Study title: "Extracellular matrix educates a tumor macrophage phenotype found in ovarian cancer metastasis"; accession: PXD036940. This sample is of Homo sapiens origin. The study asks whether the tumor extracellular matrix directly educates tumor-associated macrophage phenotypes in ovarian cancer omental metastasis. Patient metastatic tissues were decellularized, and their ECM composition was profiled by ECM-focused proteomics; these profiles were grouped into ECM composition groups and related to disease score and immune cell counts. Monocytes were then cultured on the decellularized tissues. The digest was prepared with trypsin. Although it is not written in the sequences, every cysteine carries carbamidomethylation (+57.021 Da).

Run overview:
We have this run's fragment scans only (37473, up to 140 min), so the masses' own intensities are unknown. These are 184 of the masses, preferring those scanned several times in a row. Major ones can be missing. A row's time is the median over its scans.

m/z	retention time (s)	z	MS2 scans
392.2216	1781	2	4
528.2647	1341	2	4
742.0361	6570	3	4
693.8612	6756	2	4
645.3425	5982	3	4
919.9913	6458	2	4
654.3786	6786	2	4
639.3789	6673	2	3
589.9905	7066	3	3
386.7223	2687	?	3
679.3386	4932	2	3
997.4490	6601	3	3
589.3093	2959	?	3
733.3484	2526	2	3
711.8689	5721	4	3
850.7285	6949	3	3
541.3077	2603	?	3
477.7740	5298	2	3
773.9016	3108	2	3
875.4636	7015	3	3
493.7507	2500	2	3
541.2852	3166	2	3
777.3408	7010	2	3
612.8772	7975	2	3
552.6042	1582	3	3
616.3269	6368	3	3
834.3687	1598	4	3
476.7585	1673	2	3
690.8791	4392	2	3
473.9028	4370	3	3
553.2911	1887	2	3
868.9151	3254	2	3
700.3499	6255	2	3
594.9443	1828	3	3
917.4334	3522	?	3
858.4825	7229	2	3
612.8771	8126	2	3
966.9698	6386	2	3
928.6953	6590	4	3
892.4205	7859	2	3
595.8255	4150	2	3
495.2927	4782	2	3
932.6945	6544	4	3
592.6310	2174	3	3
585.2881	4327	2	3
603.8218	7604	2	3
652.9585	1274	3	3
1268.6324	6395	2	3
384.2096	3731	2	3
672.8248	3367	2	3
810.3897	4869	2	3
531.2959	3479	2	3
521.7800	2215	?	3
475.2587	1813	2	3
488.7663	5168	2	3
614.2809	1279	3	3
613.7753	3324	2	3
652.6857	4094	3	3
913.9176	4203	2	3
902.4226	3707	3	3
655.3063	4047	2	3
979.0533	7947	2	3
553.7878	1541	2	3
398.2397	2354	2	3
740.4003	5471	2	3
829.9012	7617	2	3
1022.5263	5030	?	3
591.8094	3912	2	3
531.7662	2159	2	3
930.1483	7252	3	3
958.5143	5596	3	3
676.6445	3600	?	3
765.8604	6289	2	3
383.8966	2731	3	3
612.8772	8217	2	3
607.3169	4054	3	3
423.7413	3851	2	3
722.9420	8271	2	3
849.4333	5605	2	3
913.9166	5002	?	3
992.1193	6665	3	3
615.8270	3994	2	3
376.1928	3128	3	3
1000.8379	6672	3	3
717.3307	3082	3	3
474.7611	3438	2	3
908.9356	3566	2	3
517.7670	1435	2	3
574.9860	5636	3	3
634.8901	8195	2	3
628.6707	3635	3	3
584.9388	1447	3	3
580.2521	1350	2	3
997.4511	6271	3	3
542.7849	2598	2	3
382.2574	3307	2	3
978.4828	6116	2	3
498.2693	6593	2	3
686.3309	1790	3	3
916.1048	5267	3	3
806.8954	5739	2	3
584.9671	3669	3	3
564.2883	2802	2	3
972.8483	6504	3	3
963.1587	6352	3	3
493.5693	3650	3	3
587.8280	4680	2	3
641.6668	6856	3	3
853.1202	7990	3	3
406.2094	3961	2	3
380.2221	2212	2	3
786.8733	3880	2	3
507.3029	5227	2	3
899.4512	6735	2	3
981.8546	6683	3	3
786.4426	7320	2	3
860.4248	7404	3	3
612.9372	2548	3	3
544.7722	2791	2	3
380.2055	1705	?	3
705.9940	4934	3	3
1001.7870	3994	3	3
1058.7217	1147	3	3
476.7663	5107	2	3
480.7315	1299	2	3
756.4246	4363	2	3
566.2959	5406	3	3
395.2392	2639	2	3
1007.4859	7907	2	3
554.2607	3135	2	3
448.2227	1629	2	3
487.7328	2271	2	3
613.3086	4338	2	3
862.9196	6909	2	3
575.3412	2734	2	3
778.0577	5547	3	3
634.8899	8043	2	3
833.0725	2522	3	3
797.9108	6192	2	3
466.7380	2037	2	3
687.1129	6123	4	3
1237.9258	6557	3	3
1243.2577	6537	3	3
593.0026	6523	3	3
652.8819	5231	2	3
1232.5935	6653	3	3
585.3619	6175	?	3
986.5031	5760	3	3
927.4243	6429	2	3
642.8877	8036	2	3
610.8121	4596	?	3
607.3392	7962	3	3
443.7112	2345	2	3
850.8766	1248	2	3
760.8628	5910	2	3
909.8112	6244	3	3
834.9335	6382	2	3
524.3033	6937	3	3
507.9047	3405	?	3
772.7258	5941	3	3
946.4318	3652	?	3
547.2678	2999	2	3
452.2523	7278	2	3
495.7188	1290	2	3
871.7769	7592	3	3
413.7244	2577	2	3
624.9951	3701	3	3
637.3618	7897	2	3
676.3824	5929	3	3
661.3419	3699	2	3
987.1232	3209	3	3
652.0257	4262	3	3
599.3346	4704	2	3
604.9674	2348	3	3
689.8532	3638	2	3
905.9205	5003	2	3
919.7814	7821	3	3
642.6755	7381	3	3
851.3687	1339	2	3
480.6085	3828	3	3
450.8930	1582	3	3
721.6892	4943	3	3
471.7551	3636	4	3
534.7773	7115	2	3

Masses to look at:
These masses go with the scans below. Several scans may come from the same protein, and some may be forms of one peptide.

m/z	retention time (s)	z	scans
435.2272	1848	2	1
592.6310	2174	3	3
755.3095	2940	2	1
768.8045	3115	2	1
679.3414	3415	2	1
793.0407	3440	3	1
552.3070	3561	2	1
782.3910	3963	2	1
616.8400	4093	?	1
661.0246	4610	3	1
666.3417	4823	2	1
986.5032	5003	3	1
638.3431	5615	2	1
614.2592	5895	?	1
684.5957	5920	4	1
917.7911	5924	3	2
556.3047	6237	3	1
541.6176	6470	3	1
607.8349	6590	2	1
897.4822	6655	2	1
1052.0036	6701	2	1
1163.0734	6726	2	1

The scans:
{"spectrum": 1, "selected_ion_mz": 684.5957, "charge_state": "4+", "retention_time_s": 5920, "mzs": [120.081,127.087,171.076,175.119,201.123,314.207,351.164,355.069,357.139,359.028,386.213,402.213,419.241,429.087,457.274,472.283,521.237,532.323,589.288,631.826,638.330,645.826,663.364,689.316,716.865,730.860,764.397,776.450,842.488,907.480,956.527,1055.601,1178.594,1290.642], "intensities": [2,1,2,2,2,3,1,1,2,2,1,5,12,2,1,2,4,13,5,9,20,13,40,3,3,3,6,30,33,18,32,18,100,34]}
Annotated peaks: y1+ +R = 175.12; y3+ +PF = 419.24; y4+ +L = 532.32; y5+ +M = 663.36; y6+ +L = 776.45; y7+ +M = 907.48; y10+ +P(ox)GT = 1178.59; y11++ +P = 638.33; b8+ = 764.40; b13++ = 589.29; b14+ +L = 1290.64; b14++ = 645.83; b16++ +P(ox)G = 730.86; y3-NH3+ = 402.21; a2+ = 127.09; internal P(ox)G = 171.08; internal P(ox)GAD = 357.14; Imm-F = 120.08
First choice: GPP(ox)GRP(ox)GLP(ox)GADGLP(ox)GPP(ox)GTMLMLPFR, 0.15 or GP(ox)P(ox)GRPGLP(ox)GADGLP(ox)GPP(ox)GTMLMLPFR, 0.10 or GP(ox)PGRP(ox)GLP(ox)GADGLP(ox)GPP(ox)GTMLMLPFR, 0.10
Protein: Collagen alpha-1(V) chain (COL5A1, P20908) (or a close relative), if the peptide is right

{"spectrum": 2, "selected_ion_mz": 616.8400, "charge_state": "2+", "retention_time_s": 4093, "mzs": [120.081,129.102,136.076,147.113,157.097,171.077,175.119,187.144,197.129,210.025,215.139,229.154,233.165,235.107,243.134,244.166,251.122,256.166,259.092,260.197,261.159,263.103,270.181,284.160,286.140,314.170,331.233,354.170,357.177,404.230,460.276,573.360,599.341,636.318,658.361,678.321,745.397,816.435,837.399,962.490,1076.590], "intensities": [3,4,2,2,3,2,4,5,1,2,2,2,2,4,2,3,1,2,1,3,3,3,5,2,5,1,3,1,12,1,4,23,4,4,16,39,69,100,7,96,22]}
Annotated peaks: y1+ +R = 175.12; y6+ = 658.36; y7+ +S = 745.40; y8+ +A = 816.44; y10+ +LF = 1076.59; b2+ +GV = 157.10; b3+ +L = 270.18; a2+ = 129.10; internal LF-CO = 233.17; internal LF = 261.16; Imm-F = 120.08
First choice: GVLFASGQNLAR, 0.98
Protein: Cytosol aminopeptidase (LAP3, P28838)

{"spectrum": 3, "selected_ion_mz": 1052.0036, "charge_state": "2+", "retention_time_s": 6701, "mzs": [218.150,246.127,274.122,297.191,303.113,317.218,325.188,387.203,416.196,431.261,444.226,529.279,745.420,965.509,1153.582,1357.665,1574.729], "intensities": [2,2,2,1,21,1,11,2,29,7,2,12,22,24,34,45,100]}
Annotated peaks: y2+ +AK = 218.15; y3+ +V = 317.22; y4+ +N = 431.26; y8+ = 745.42; y10+ +GY = 965.51; y12+ +ST = 1153.58; y14+ +GF = 1357.67; y16+ +GC = 1574.73; b2+ +(carb)-VC = 303.11; b3+ +L = 416.20; b4+ +I = 529.28; internal CL-CO = 246.13; internal CL = 274.12; internal CLIG = 444.23
First choice: (carb)-VCLIGCGFSTGYGSAVNVAK, 0.85
Protein: All-trans-retinol dehydrogenase [NAD(+)] ADH1B (ADH1B, P00325) (or a close relative)

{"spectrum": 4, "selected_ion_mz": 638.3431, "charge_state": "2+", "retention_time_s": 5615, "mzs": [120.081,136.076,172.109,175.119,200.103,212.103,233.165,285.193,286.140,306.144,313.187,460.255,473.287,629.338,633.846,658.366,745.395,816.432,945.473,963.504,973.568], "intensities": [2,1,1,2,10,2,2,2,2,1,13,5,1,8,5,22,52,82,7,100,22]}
Against scan 2, the neutral mass is about 43.01 Da heavier. The peaks in common include that scan's y1+, y6+, y7+ and y8+. Moved by the same mass: scan 2's b2+ to 200.10, b3+ to 313.19.
Annotated peaks: y1+ +R = 175.12; y4+ +NLA = 473.29; y6+ +GQ = 658.37; y7+ +S = 745.40; y8+ +A = 816.43; y9+ +F = 963.50; b2+ +(carb)-GV = 200.10; b3+ +L = 313.19; b4+ +F = 460.26; a2+ = 172.11; a3+ = 285.19; prec-H2O++ = 629.34; internal FAS = 306.14; Imm-F = 120.08
First choice: (carb)-GVLFASGQNLAR, 0.85
Protein: Cytosol aminopeptidase (LAP3, P28838)

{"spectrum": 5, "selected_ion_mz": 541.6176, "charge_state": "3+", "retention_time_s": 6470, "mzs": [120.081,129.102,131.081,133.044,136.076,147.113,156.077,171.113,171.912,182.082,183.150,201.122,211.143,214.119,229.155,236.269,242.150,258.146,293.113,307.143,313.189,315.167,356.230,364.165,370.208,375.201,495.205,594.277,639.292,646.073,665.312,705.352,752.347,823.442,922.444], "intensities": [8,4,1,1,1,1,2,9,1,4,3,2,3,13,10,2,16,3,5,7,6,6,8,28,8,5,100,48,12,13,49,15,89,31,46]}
Annotated peaks: y1+ +K = 147.11; y2+ +C = 307.14; y3+ +G = 364.17; y4+ +M = 495.21; y5+ +V = 594.28; y6+ +A = 665.31; y7+ +S = 752.35; y9+ +GL = 922.44; b2+ +AV = 171.11; b4+ +FG = 375.20; y1-H2O+ = 129.10; internal LS = 201.12; internal GGV = 214.12; internal GLS = 258.15; Imm-F = 120.08; Imm-C(cam) = 133.04
First choice: AVFGLGGVGLSAVMGCK, 0.99
Protein: All-trans-retinol dehydrogenase [NAD(+)] ADH1B (ADH1B, P00325) (or a close relative)

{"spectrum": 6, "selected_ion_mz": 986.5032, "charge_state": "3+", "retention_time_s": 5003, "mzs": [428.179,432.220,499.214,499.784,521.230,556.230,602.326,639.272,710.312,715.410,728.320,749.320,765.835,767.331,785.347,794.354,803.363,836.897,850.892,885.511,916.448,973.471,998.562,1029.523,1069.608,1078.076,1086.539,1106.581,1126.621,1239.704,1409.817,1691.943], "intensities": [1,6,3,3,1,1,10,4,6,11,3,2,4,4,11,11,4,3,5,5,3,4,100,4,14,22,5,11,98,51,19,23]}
Annotated peaks: y4+ = 432.22; y6+ +GL = 602.33; y7+ +L = 715.41; y9+ +GI = 885.51; y10+ +P(ox) = 998.56; y10++ = 499.78; y11+ +A = 1069.61; y12+ +G = 1126.62; y13+ +L = 1239.70; y15+ +GL = 1409.82; y18+ +GPQ = 1691.94; b5+ = 428.18; b6+ +A = 499.21; b7+ +G = 556.23; b9+ +TA = 728.32; b10+ +G = 785.35; y23-H2O++ = 1078.08; y24-H2O++ = 1106.58; b8-H2O+ = 639.27; b9-H2O+ = 710.31; b10-H2O+ = 767.33
First choice: GPSGEAGTAGPP(ox)GTP(ox)GPQGLLGAP(ox)GILGLP(ox)GSR, 0.35
Protein: Collagen alpha-2(I) chain (COL1A2, P08123), if the peptide is right

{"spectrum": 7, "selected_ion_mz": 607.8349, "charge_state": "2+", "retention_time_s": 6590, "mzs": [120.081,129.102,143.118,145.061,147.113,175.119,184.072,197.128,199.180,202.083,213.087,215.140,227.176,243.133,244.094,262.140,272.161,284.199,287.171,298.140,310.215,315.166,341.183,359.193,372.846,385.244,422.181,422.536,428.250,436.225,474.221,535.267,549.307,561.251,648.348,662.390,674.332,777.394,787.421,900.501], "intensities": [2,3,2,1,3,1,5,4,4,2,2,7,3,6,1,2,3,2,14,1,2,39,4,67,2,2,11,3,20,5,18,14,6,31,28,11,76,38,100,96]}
Annotated peaks: y1+ +K = 147.11; y2+ +D = 262.14; y3+ +P = 359.19; y4+ +D = 474.22; y5+ +S = 561.25; y6+ +L = 674.33; y7+ +L = 787.42; y8+ +L = 900.50; b1+ +(carb)-T = 145.06; b2+ +G = 202.08; b3+ +L = 315.17; b4+ +L = 428.25; y1-H2O+ = 129.10; y3-H2O+ = 341.18; b2-H2O+ = 184.07; a3+ = 287.17; internal LL-CO = 199.18; internal DP = 213.09; internal LL = 227.18; internal GLL = 284.20
First choice: (carb)-TGLLLLSDPDK, 0.90
Protein: Inter-alpha-trypsin inhibitor heavy chain H4 (ITIH4, Q14624)

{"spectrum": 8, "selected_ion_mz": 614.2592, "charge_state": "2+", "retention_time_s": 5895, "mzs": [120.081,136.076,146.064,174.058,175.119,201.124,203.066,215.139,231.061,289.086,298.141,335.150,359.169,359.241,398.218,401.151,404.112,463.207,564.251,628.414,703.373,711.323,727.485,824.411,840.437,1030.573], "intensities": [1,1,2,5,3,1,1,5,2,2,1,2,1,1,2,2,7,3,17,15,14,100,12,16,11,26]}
Annotated peaks: y1+ +R = 175.12; y2+ +C = 335.15; y3+ +Q = 463.21; y4+ +T = 564.25; y5+ +F = 711.32; y6+ +I = 824.41; b1+ +(ac)-M = 174.06; b2+ +D = 289.09; b3+ +D = 404.11; a1+ = 146.06; internal DD-CO = 203.07; internal DD = 231.06; Imm-F = 120.08
First choice: (ac)-MDDIFTQCR, 0.99
Protein: Scaffold protein ILK (ILK, Q13418)

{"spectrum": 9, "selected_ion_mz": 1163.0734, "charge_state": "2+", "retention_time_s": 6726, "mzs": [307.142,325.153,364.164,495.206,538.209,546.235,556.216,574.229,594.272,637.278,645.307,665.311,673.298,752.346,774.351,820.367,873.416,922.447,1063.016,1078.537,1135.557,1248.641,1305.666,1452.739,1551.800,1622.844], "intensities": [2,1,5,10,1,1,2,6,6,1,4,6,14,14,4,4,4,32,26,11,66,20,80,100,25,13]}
Compared with scan 5, this peptide measures about 702.30 Da heavier. The peaks in common include that scan's y2+, y3+, y4+, y5+, y6+, y7+ and y9+. Moved by the same mass: that scan's b2+ to 873.42 (b9+ here).
Annotated peaks: y2+ +CK = 307.14; y3+ +G = 364.16; y4+ +M = 495.21; y5+ +V = 594.27; y6+ +A = 665.31; y7+ +S = 752.35; y9+ +GL = 922.45; y11+ +GV = 1078.54; y12+ +G = 1135.56; y13+ +L = 1248.64; y14+ +G = 1305.67; y15+ +F = 1452.74; y16+ +V = 1551.80; y17+ +A = 1622.84; y22++ = 1063.02; b8+ = 774.35; b9+ +V = 873.42; internal PGSTCA = 574.23
First choice: VTPGSTCAVFGLGGVGLSAVMGCK, 0.99
Protein: All-trans-retinol dehydrogenase [NAD(+)] ADH1B (ADH1B, P00325) (or a close relative)

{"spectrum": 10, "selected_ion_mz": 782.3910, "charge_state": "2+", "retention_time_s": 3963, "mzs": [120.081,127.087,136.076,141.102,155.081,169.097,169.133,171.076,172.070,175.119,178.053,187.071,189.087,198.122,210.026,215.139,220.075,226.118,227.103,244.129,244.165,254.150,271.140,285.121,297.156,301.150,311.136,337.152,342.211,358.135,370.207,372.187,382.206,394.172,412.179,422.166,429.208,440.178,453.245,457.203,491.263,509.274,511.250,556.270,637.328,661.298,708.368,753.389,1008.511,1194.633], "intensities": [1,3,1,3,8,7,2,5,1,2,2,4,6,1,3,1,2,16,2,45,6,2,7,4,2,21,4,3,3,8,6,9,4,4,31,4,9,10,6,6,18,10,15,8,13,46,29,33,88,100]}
Annotated peaks: y3+ +PAG = 244.13; y4+ +G = 301.15; y5+ +A = 372.19; y10+ = 753.39; y13+ +GPT = 1008.51; b2+ +GE = 187.07; b4+ +NG = 358.14; b5+ +V = 457.20; b6+ +V = 556.27; y3-H2O+ = 226.12; b5-NH3+ = 440.18; a5+ = 429.21; internal VGP = 254.15; internal NGV = 271.14; internal AAGP = 297.16; internal NGVV = 370.21; internal PVGAAG = 453.25; internal PTGPVG = 509.27
First choice: GENGVVGPTGPVGAAGPAG, 0.90
Protein: Collagen alpha-2(I) chain (COL1A2, P08123)

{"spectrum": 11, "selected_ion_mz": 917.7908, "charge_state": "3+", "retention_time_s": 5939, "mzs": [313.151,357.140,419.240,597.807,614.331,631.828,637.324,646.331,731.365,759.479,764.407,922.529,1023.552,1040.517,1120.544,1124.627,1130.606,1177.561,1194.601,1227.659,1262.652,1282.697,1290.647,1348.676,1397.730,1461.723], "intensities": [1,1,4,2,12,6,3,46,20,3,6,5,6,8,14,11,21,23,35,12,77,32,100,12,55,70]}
Annotated peaks: y3+ +PFR = 419.24; y10+ = 1194.60; y10++ = 597.81; y11++ +P = 646.33; y12+ +G = 1348.68; y13+ +P(ox) = 1461.72; y13++ = 731.37; b8+ = 764.41; b12+ = 1120.54; b13+ +G = 1177.56; b14+ +L = 1290.65; y10-CH4SO+ = 1130.61; y11-CH4SO+ = 1227.66; y11-CH4SO++ = 614.33; y13-CH4SO+ = 1397.73; a14+ = 1262.65; internal P(ox)GAD = 357.14
First choice: GP(ox)PGRP(ox)GLP(ox)GADGLP(ox)GPP(ox)GTM(ox)LMLPFR, 0.20 or GP(ox)PGRP(ox)GLP(ox)GADGLP(ox)GPPGTM(ox)LM(ox)LPFR, 0.15
Protein: Collagen alpha-1(V) chain (COL5A1, P20908) (or a close relative), if the peptide is right

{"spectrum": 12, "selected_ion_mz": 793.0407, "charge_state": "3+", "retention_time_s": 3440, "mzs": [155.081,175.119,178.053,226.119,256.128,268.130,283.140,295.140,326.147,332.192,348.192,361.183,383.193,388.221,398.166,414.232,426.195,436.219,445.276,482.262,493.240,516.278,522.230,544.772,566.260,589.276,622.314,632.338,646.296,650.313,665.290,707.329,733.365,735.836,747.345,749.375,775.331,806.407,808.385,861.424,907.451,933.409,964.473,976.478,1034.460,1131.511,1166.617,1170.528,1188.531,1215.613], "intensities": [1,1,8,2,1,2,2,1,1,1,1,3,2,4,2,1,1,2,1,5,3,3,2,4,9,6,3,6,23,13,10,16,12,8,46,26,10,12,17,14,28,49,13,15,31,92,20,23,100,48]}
Annotated peaks: y1+ +R = 175.12; y3+ +GE = 361.18; y5+ +PM = 589.28; y5++ = 295.14; y6+ +G = 646.30; y7+ +T = 747.35; y9+ +GE = 933.41; y10+ +T = 1034.46; y11+ +P = 1131.51; y11++ = 566.26; y12+ +G = 1188.53; y14++ +PQ = 707.33; y15++ +G = 735.84; b3+ +TGP = 256.13; b5+ +P(ox)G = 426.20; b9+ = 808.39; b10+ +V = 907.45; b11+ +G = 964.47; y12-H2O+ = 1170.53; internal GP = 155.08; internal PQ = 226.12; internal GPP(ox) = 268.13; internal GPQ = 283.14; internal P(ox)P(ox)GV = 383.19; internal P(ox)P(ox)GVV = 482.26
First choice: TGPP(ox)GP(ox)P(ox)GVVGPQGPTGETGPMGER, 0.70
Protein: Collagen alpha-1(V) chain (COL5A1, P20908), if the peptide is right

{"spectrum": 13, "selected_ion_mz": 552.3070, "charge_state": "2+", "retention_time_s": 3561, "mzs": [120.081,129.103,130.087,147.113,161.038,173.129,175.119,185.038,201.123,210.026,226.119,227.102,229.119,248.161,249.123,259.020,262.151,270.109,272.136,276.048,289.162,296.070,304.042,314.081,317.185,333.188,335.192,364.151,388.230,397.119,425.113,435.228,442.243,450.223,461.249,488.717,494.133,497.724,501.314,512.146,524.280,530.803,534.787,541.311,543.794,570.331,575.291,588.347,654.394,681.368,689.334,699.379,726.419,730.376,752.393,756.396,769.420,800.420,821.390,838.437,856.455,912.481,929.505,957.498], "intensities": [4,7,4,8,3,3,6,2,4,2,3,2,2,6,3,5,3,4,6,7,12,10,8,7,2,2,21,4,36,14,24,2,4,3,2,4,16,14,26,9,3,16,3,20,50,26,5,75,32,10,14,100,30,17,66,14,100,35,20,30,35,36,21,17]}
Annotated peaks: y1+ +K = 147.11; y2+ +T = 248.16; y3+ +S = 335.19; y4+ +D = 450.22; b3+ +(carb)-RLE = 442.24; b4+ +V = 541.31; b5+ +L = 654.39; b6+ +D = 769.42; b7+ +S = 856.46; b8+ +T = 957.50; y1-H2O+ = 129.10; y1-NH3+ = 130.09; y3-H2O+ = 317.19; b4-NH3+ = 524.28; b4-H2O++ = 262.15; b6-NH3+ = 752.39; b7-H2O+ = 838.44; a8+ = 929.51; prec-NH3++ = 543.79
First choice: (carb)-RLEVLDSTK, 0.35
Protein: Cytochrome b-c1 complex subunit Rieske, mitochondrial (UQCRFS1, P47985) (or a close relative), if the peptide is right

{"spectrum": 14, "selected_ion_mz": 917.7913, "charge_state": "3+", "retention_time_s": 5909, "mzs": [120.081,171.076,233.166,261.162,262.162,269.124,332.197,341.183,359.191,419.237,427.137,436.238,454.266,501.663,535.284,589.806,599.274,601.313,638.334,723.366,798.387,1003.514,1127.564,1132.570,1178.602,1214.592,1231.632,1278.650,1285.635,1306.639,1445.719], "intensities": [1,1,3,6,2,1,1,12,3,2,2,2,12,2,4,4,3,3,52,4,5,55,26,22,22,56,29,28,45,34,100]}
Annotated peaks: y3+ +PFR = 419.24; y10+ = 1178.60; y10++ = 589.81; y11++ +P = 638.33; y13+ +P(ox)G = 1445.72; y13++ = 723.37; b2+ +GP(ox) = 171.08; b14+ = 1306.64; a14+ = 1278.65; internal GLP(ox)G = 341.18; Imm-F = 120.08
First choice: GP(ox)P(ox)GRP(ox)GLP(ox)GADGLP(ox)GPP(ox)GTMLMLPFR, 0.25 or GP(ox)P(ox)GRP(ox)GLP(ox)GADGLP(ox)GPPGTMLM(ox)LPFR, 0.10
Protein: Collagen alpha-1(V) chain (COL5A1, P20908) (or a close relative), if the peptide is right

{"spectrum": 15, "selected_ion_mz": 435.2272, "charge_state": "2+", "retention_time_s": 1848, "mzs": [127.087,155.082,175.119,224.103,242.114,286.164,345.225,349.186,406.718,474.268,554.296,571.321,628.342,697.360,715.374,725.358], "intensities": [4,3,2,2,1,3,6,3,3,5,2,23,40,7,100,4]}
Annotated peaks: y1+ +R = 175.12; y3+ +GI = 345.23; y4+ +Q(deam) = 474.27; y5+ +P = 571.32; y5++ = 286.16; y6+ +G = 628.34; y7+ +S = 715.37; y8++ +P = 406.72; b2+ +GP = 155.08; b3+ +S = 242.11; y5-NH3+ = 554.30; y7-H2O+ = 697.36; y7-H2O++ = 349.19; b3-H2O+ = 224.10; a2+ = 127.09
First choice: GPSGPQ(deam)GIR, 0.99
Protein: Collagen alpha-2(I) chain (COL1A2, P08123)

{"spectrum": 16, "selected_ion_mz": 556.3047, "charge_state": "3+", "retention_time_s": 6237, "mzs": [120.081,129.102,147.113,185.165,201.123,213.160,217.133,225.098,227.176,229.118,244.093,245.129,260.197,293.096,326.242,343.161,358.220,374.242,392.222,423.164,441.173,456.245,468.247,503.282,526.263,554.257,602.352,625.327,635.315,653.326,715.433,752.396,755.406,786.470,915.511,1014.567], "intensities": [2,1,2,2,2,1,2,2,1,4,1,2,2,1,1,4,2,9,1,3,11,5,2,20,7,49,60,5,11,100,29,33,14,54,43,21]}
Annotated peaks: y1+ +K = 147.11; y2+ +L = 260.20; y3+ +N = 374.24; y4+ +E = 503.28; y5+ +V = 602.35; y6+ +I = 715.43; y6++ = 358.22; y7+ +A = 786.47; y8+ +E = 915.51; b2+ +HS = 225.10; b4+ +TD = 441.17; b5+ +L = 554.26; b6+ +V = 653.33; b7+ +V = 752.40; y1-H2O+ = 129.10; b4-H2O+ = 423.16; b6-H2O+ = 635.32; a5+ = 526.26; a6+ = 625.33; internal LV-CO = 185.17; internal DL-CO = 201.12; internal LV = 213.16; internal DL = 229.12; internal EN = 244.09; internal VEN = 343.16; internal IVEN = 456.25
First choice: HSTDLVVEAIVENLK, 0.99
Protein: Hydroxyacyl-coenzyme A dehydrogenase, mitochondrial (HADH, Q16836)

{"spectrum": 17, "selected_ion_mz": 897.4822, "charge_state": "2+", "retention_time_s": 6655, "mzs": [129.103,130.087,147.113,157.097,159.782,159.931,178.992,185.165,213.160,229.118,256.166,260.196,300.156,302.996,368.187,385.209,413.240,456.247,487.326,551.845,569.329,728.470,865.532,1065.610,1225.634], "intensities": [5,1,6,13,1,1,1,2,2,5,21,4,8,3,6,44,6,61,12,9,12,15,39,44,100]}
Annotated peaks: y1+ +K = 147.11; y2+ +I = 260.20; y4+ +NL = 487.33; y6+ +QI = 728.47; y7+ +H = 865.53; y9+ +AE = 1065.61; y10+ +C = 1225.63; b1+ +(carb)-L = 157.10; b2+ +V = 256.17; b3+ +E = 385.21; b4+ +A = 456.25; b5+ +L = 569.33; y1-NH3+ = 130.09; a1+ = 129.10; internal VE = 229.12; internal VEA = 300.16; internal VEAL = 413.24
First choice: (carb)-LVEALCAEHQINLIK, 0.90
Protein: Small ribosomal subunit protein eS12 (RPS12, P25398)

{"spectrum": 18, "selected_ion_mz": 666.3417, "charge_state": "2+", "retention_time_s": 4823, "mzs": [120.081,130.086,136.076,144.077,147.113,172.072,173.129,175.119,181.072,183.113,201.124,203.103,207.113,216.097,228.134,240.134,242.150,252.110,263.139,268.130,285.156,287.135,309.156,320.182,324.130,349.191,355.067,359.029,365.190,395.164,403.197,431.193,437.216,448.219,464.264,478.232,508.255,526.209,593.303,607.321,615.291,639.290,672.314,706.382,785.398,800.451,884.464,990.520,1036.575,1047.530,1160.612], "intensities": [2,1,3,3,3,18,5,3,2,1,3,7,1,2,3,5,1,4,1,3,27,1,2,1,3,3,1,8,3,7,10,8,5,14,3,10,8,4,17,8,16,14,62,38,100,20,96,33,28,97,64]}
Annotated peaks: y1+ +K = 147.11; y3+ +AM = 349.19; y4+ +E = 478.23; y5+ +H = 615.29; y6+ +G = 672.31; y7+ +L = 785.40; y8+ +V = 884.46; y9+ +Y = 1047.53; y10+ +L = 1160.61; b1+ +(carb)-Q = 172.07; b2+ +L = 285.16; b3+ +Y = 448.22; y1-NH3+ = 130.09; b2-NH3+ = 268.13; b3-NH3+ = 431.19; a1+ = 144.08; internal YV = 263.14; internal GHE = 324.13; internal GHEA = 395.16; internal LGHE = 437.22; Imm-Y = 136.08
First choice: (carb)-QLYVLGHEAMK, 0.85
Protein: Ubiquitin-like modifier-activating enzyme 1 (UBA1, P22314)

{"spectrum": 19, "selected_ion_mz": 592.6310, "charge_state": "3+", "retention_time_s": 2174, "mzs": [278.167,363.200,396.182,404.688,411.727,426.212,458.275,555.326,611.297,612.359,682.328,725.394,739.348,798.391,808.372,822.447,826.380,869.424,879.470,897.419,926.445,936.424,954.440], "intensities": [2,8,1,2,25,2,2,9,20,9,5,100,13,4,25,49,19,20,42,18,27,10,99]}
Annotated peaks: y4+ = 458.28; y5+ +P = 555.33; y5++ = 278.17; y7+ +P(ox)G = 725.39; y7++ = 363.20; y8+ +P = 822.45; y8++ = 411.73; y9+ +G = 879.47; b6+ = 611.30; b7+ +A = 682.33; b8+ +G = 739.35; b9+ +S = 826.38; b10+ +A = 897.42; b11+ +G = 954.44; b9-H2O+ = 808.37; b9-H2O++ = 404.69; b11-H2O+ = 936.42; a9+ = 798.39; a10+ = 869.42; a11+ = 926.45
First choice: RGPNGEAGSAGPP(ox)GPP(ox)GLR, 0.75
Protein: Collagen alpha-2(I) chain (COL1A2, P08123), if the peptide is right

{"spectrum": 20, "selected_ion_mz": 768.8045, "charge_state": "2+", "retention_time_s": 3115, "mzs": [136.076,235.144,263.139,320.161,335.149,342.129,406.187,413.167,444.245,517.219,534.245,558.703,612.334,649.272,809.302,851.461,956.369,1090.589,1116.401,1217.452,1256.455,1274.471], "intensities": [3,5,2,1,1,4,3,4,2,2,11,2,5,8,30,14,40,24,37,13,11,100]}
Annotated peaks: y2+ +CR = 335.15; y3+ +A = 406.19; y4+ +Q = 534.25; y5+ +D = 649.27; y6+ +C = 809.30; y7+ +F = 956.37; y8+ +C = 1116.40; y8++ = 558.70; y9+ +T = 1217.45; y10+ +G = 1274.47; b2+ +VY = 263.14; b3+ +G = 320.16; y4-NH3+ = 517.22; y10-H2O+ = 1256.46; a2+ = 235.14; Imm-Y = 136.08
First choice: VYGTCFCDQACR, 0.99
Protein: Somatomedin-B and thrombospondin type-1 domain-containing protein (SBSPON, Q8IVN8)

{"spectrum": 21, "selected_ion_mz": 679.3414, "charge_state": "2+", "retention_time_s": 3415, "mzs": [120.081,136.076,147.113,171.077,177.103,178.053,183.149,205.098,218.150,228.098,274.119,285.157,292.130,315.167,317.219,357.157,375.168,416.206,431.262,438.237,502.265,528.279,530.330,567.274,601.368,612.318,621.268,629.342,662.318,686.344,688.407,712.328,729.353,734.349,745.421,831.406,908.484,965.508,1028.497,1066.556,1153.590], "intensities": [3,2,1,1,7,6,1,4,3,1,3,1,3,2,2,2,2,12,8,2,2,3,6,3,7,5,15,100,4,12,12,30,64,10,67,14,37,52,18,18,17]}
Relative to scan 3, the neutral mass is about 745.32 Da lighter. Recurring here: that scan's y2+, y3+, y4+, y8+, y10+ and y12+.
Annotated peaks: y1+ +K = 147.11; y2+ +A = 218.15; y3+ +V = 317.22; y4+ +N = 431.26; y5+ +V = 530.33; y6+ +A = 601.37; y8+ +GS = 745.42; y9+ +Y = 908.48; y10+ +G = 965.51; y11+ +T = 1066.56; y12+ +S = 1153.59; b2+ +GF = 205.10; b3+ +S = 292.13; b3-H2O+ = 274.12; b4-H2O+ = 375.17; a2+ = 177.10; internal AVN = 285.16; internal GSAV = 315.17; Imm-F = 120.08; Imm-Y = 136.08
First choice: GFSTGYGSAVNVAK, 0.99
Protein: All-trans-retinol dehydrogenase [NAD(+)] ADH1B (ADH1B, P00325) (or a close relative)

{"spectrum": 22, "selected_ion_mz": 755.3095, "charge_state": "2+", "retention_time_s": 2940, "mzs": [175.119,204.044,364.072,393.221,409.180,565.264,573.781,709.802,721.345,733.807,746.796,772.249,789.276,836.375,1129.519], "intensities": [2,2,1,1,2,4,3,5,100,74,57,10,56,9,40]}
Annotated peaks: y1+ +R = 175.12; y3+ +FA = 393.22; y6+ +PAC = 721.35; y7+ +D = 836.38; y10++ +PGR = 573.78; b1+ +(carb)-C = 204.04; b2+ +C = 364.07; b6+ = 789.28; y10-NH3+ = 1129.52; y10-NH3++ = 565.26; b6-NH3+ = 772.25; prec-NH3++ = 746.80
First choice: (carb)-CCPGRDPACFAR, 0.90
Protein: Somatomedin-B and thrombospondin type-1 domain-containing protein (SBSPON, Q8IVN8)

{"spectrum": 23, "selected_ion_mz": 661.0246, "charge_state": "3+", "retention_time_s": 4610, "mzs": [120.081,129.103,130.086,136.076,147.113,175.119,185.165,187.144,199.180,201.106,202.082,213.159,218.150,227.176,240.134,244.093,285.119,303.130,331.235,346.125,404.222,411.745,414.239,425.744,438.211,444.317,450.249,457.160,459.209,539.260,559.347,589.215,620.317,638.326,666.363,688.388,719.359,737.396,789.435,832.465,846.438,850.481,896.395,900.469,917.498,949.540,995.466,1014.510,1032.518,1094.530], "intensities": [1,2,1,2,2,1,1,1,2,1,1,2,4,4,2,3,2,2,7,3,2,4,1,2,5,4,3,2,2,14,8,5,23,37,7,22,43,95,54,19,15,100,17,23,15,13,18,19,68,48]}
Annotated peaks: y1+ +K = 147.11; y2+ +A = 218.15; y3+ +L = 331.24; y4+ +I = 444.32; y5+ +D = 559.35; y6+ +E = 688.39; y7+ +T = 789.44; y8+ +Q = 917.50; y9+ +D = 1032.52; b5+ = 438.21; b6+ +T = 539.26; b7+ +V = 638.33; b8+ +V = 737.40; b9+ +L = 850.48; b9++ = 425.74; b10+ +V = 949.54; y1-H2O+ = 129.10; y1-NH3+ = 130.09; y8-NH3+ = 900.47; y8-H2O++ = 450.25; y9-H2O+ = 1014.51; b7-H2O+ = 620.32; b9-H2O+ = 832.47; internal VL-CO = 185.17; internal IL-CO = 199.18; internal VL = 213.16; internal IL = 227.18; internal DQ = 244.09; internal TED = 346.13; internal TEDI = 459.21
First choice: AATGHTVVLVDQTEDILAK, 0.99
Protein: Hydroxyacyl-coenzyme A dehydrogenase, mitochondrial (HADH, Q16836)

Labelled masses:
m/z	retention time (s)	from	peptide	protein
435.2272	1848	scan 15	GPSGPQ(deam)GIR	COL1A2
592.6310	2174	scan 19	RGPNGEAGSAGPP(ox)GPP(ox)GLR (uncertain)	COL1A2, if the peptide is right
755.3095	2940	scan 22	(carb)-CCPGRDPACFAR	SBSPON
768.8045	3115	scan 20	VYGTCFCDQACR	SBSPON
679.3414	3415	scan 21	GFSTGYGSAVNVAK	ADH1B (or a close relative)
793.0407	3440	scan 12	TGPP(ox)GP(ox)P(ox)GVVGPQGPTGETGPMGER (uncertain)	COL5A1, if the peptide is right
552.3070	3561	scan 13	(carb)-RLEVLDSTK (only a guess)	UQCRFS1 (or a close relative), if the peptide is right
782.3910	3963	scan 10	GENGVVGPTGPVGAAGPAG	COL1A2
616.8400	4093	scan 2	GVLFASGQNLAR	LAP3
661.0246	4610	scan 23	AATGHTVVLVDQTEDILAK	HADH
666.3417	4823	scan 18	(carb)-QLYVLGHEAMK	UBA1
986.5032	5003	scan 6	GPSGEAGTAGPP(ox)GTP(ox)GPQGLLGAP(ox)GILGLP(ox)GSR (only a guess)	COL1A2, if the peptide is right
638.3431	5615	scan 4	(carb)-GVLFASGQNLAR	LAP3
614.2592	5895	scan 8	(ac)-MDDIFTQCR	ILK
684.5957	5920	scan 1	GPP(ox)GRP(ox)GLP(ox)GADGLP(ox)GPP(ox)GTMLMLPFR (only a guess)	COL5A1 (or a close relative), if the peptide is right
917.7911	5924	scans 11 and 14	GP(ox)P(ox)GRP(ox)GLP(ox)GADGLP(ox)GPP(ox)GTMLMLPFR (only a guess)	COL5A1 (or a close relative), if the peptide is right
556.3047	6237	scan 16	HSTDLVVEAIVENLK	HADH
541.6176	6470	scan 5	AVFGLGGVGLSAVMGCK	ADH1B (or a close relative)
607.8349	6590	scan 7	(carb)-TGLLLLSDPDK	ITIH4
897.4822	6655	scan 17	(carb)-LVEALCAEHQINLIK	RPS12
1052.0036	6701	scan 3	(carb)-VCLIGCGFSTGYGSAVNVAK	ADH1B (or a close relative)
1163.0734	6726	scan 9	VTPGSTCAVFGLGGVGLSAVMGCK	ADH1B (or a close relative)

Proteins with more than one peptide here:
- Scans 3, 5, 9 and 21: 4 peptides of All-trans-retinol dehydrogenase [NAD(+)] ADH1B (ADH1B, P00325). These scans cover residues 170-213 of its 375 residues. Each could also come from a close relative.
- Scans 10 and 15: 2 peptides of Collagen alpha-2(I) chain (COL1A2, P08123). These scans cover residues 748-766 and 997-1005 of its 1366 residues. Scans 6 and 19 may belong here too.
- Scans 16 and 23: 2 peptides of Hydroxyacyl-coenzyme A dehydrogenase, mitochondrial (HADH, Q16836). These scans cover residues 47-65 and 111-125 of its 314 residues.
- Scans 20 and 22: 2 peptides of Somatomedin-B and thrombospondin type-1 domain-containing protein (SBSPON, Q8IVN8). These scans cover residues 28-39 and 46-57 of its 264 residues.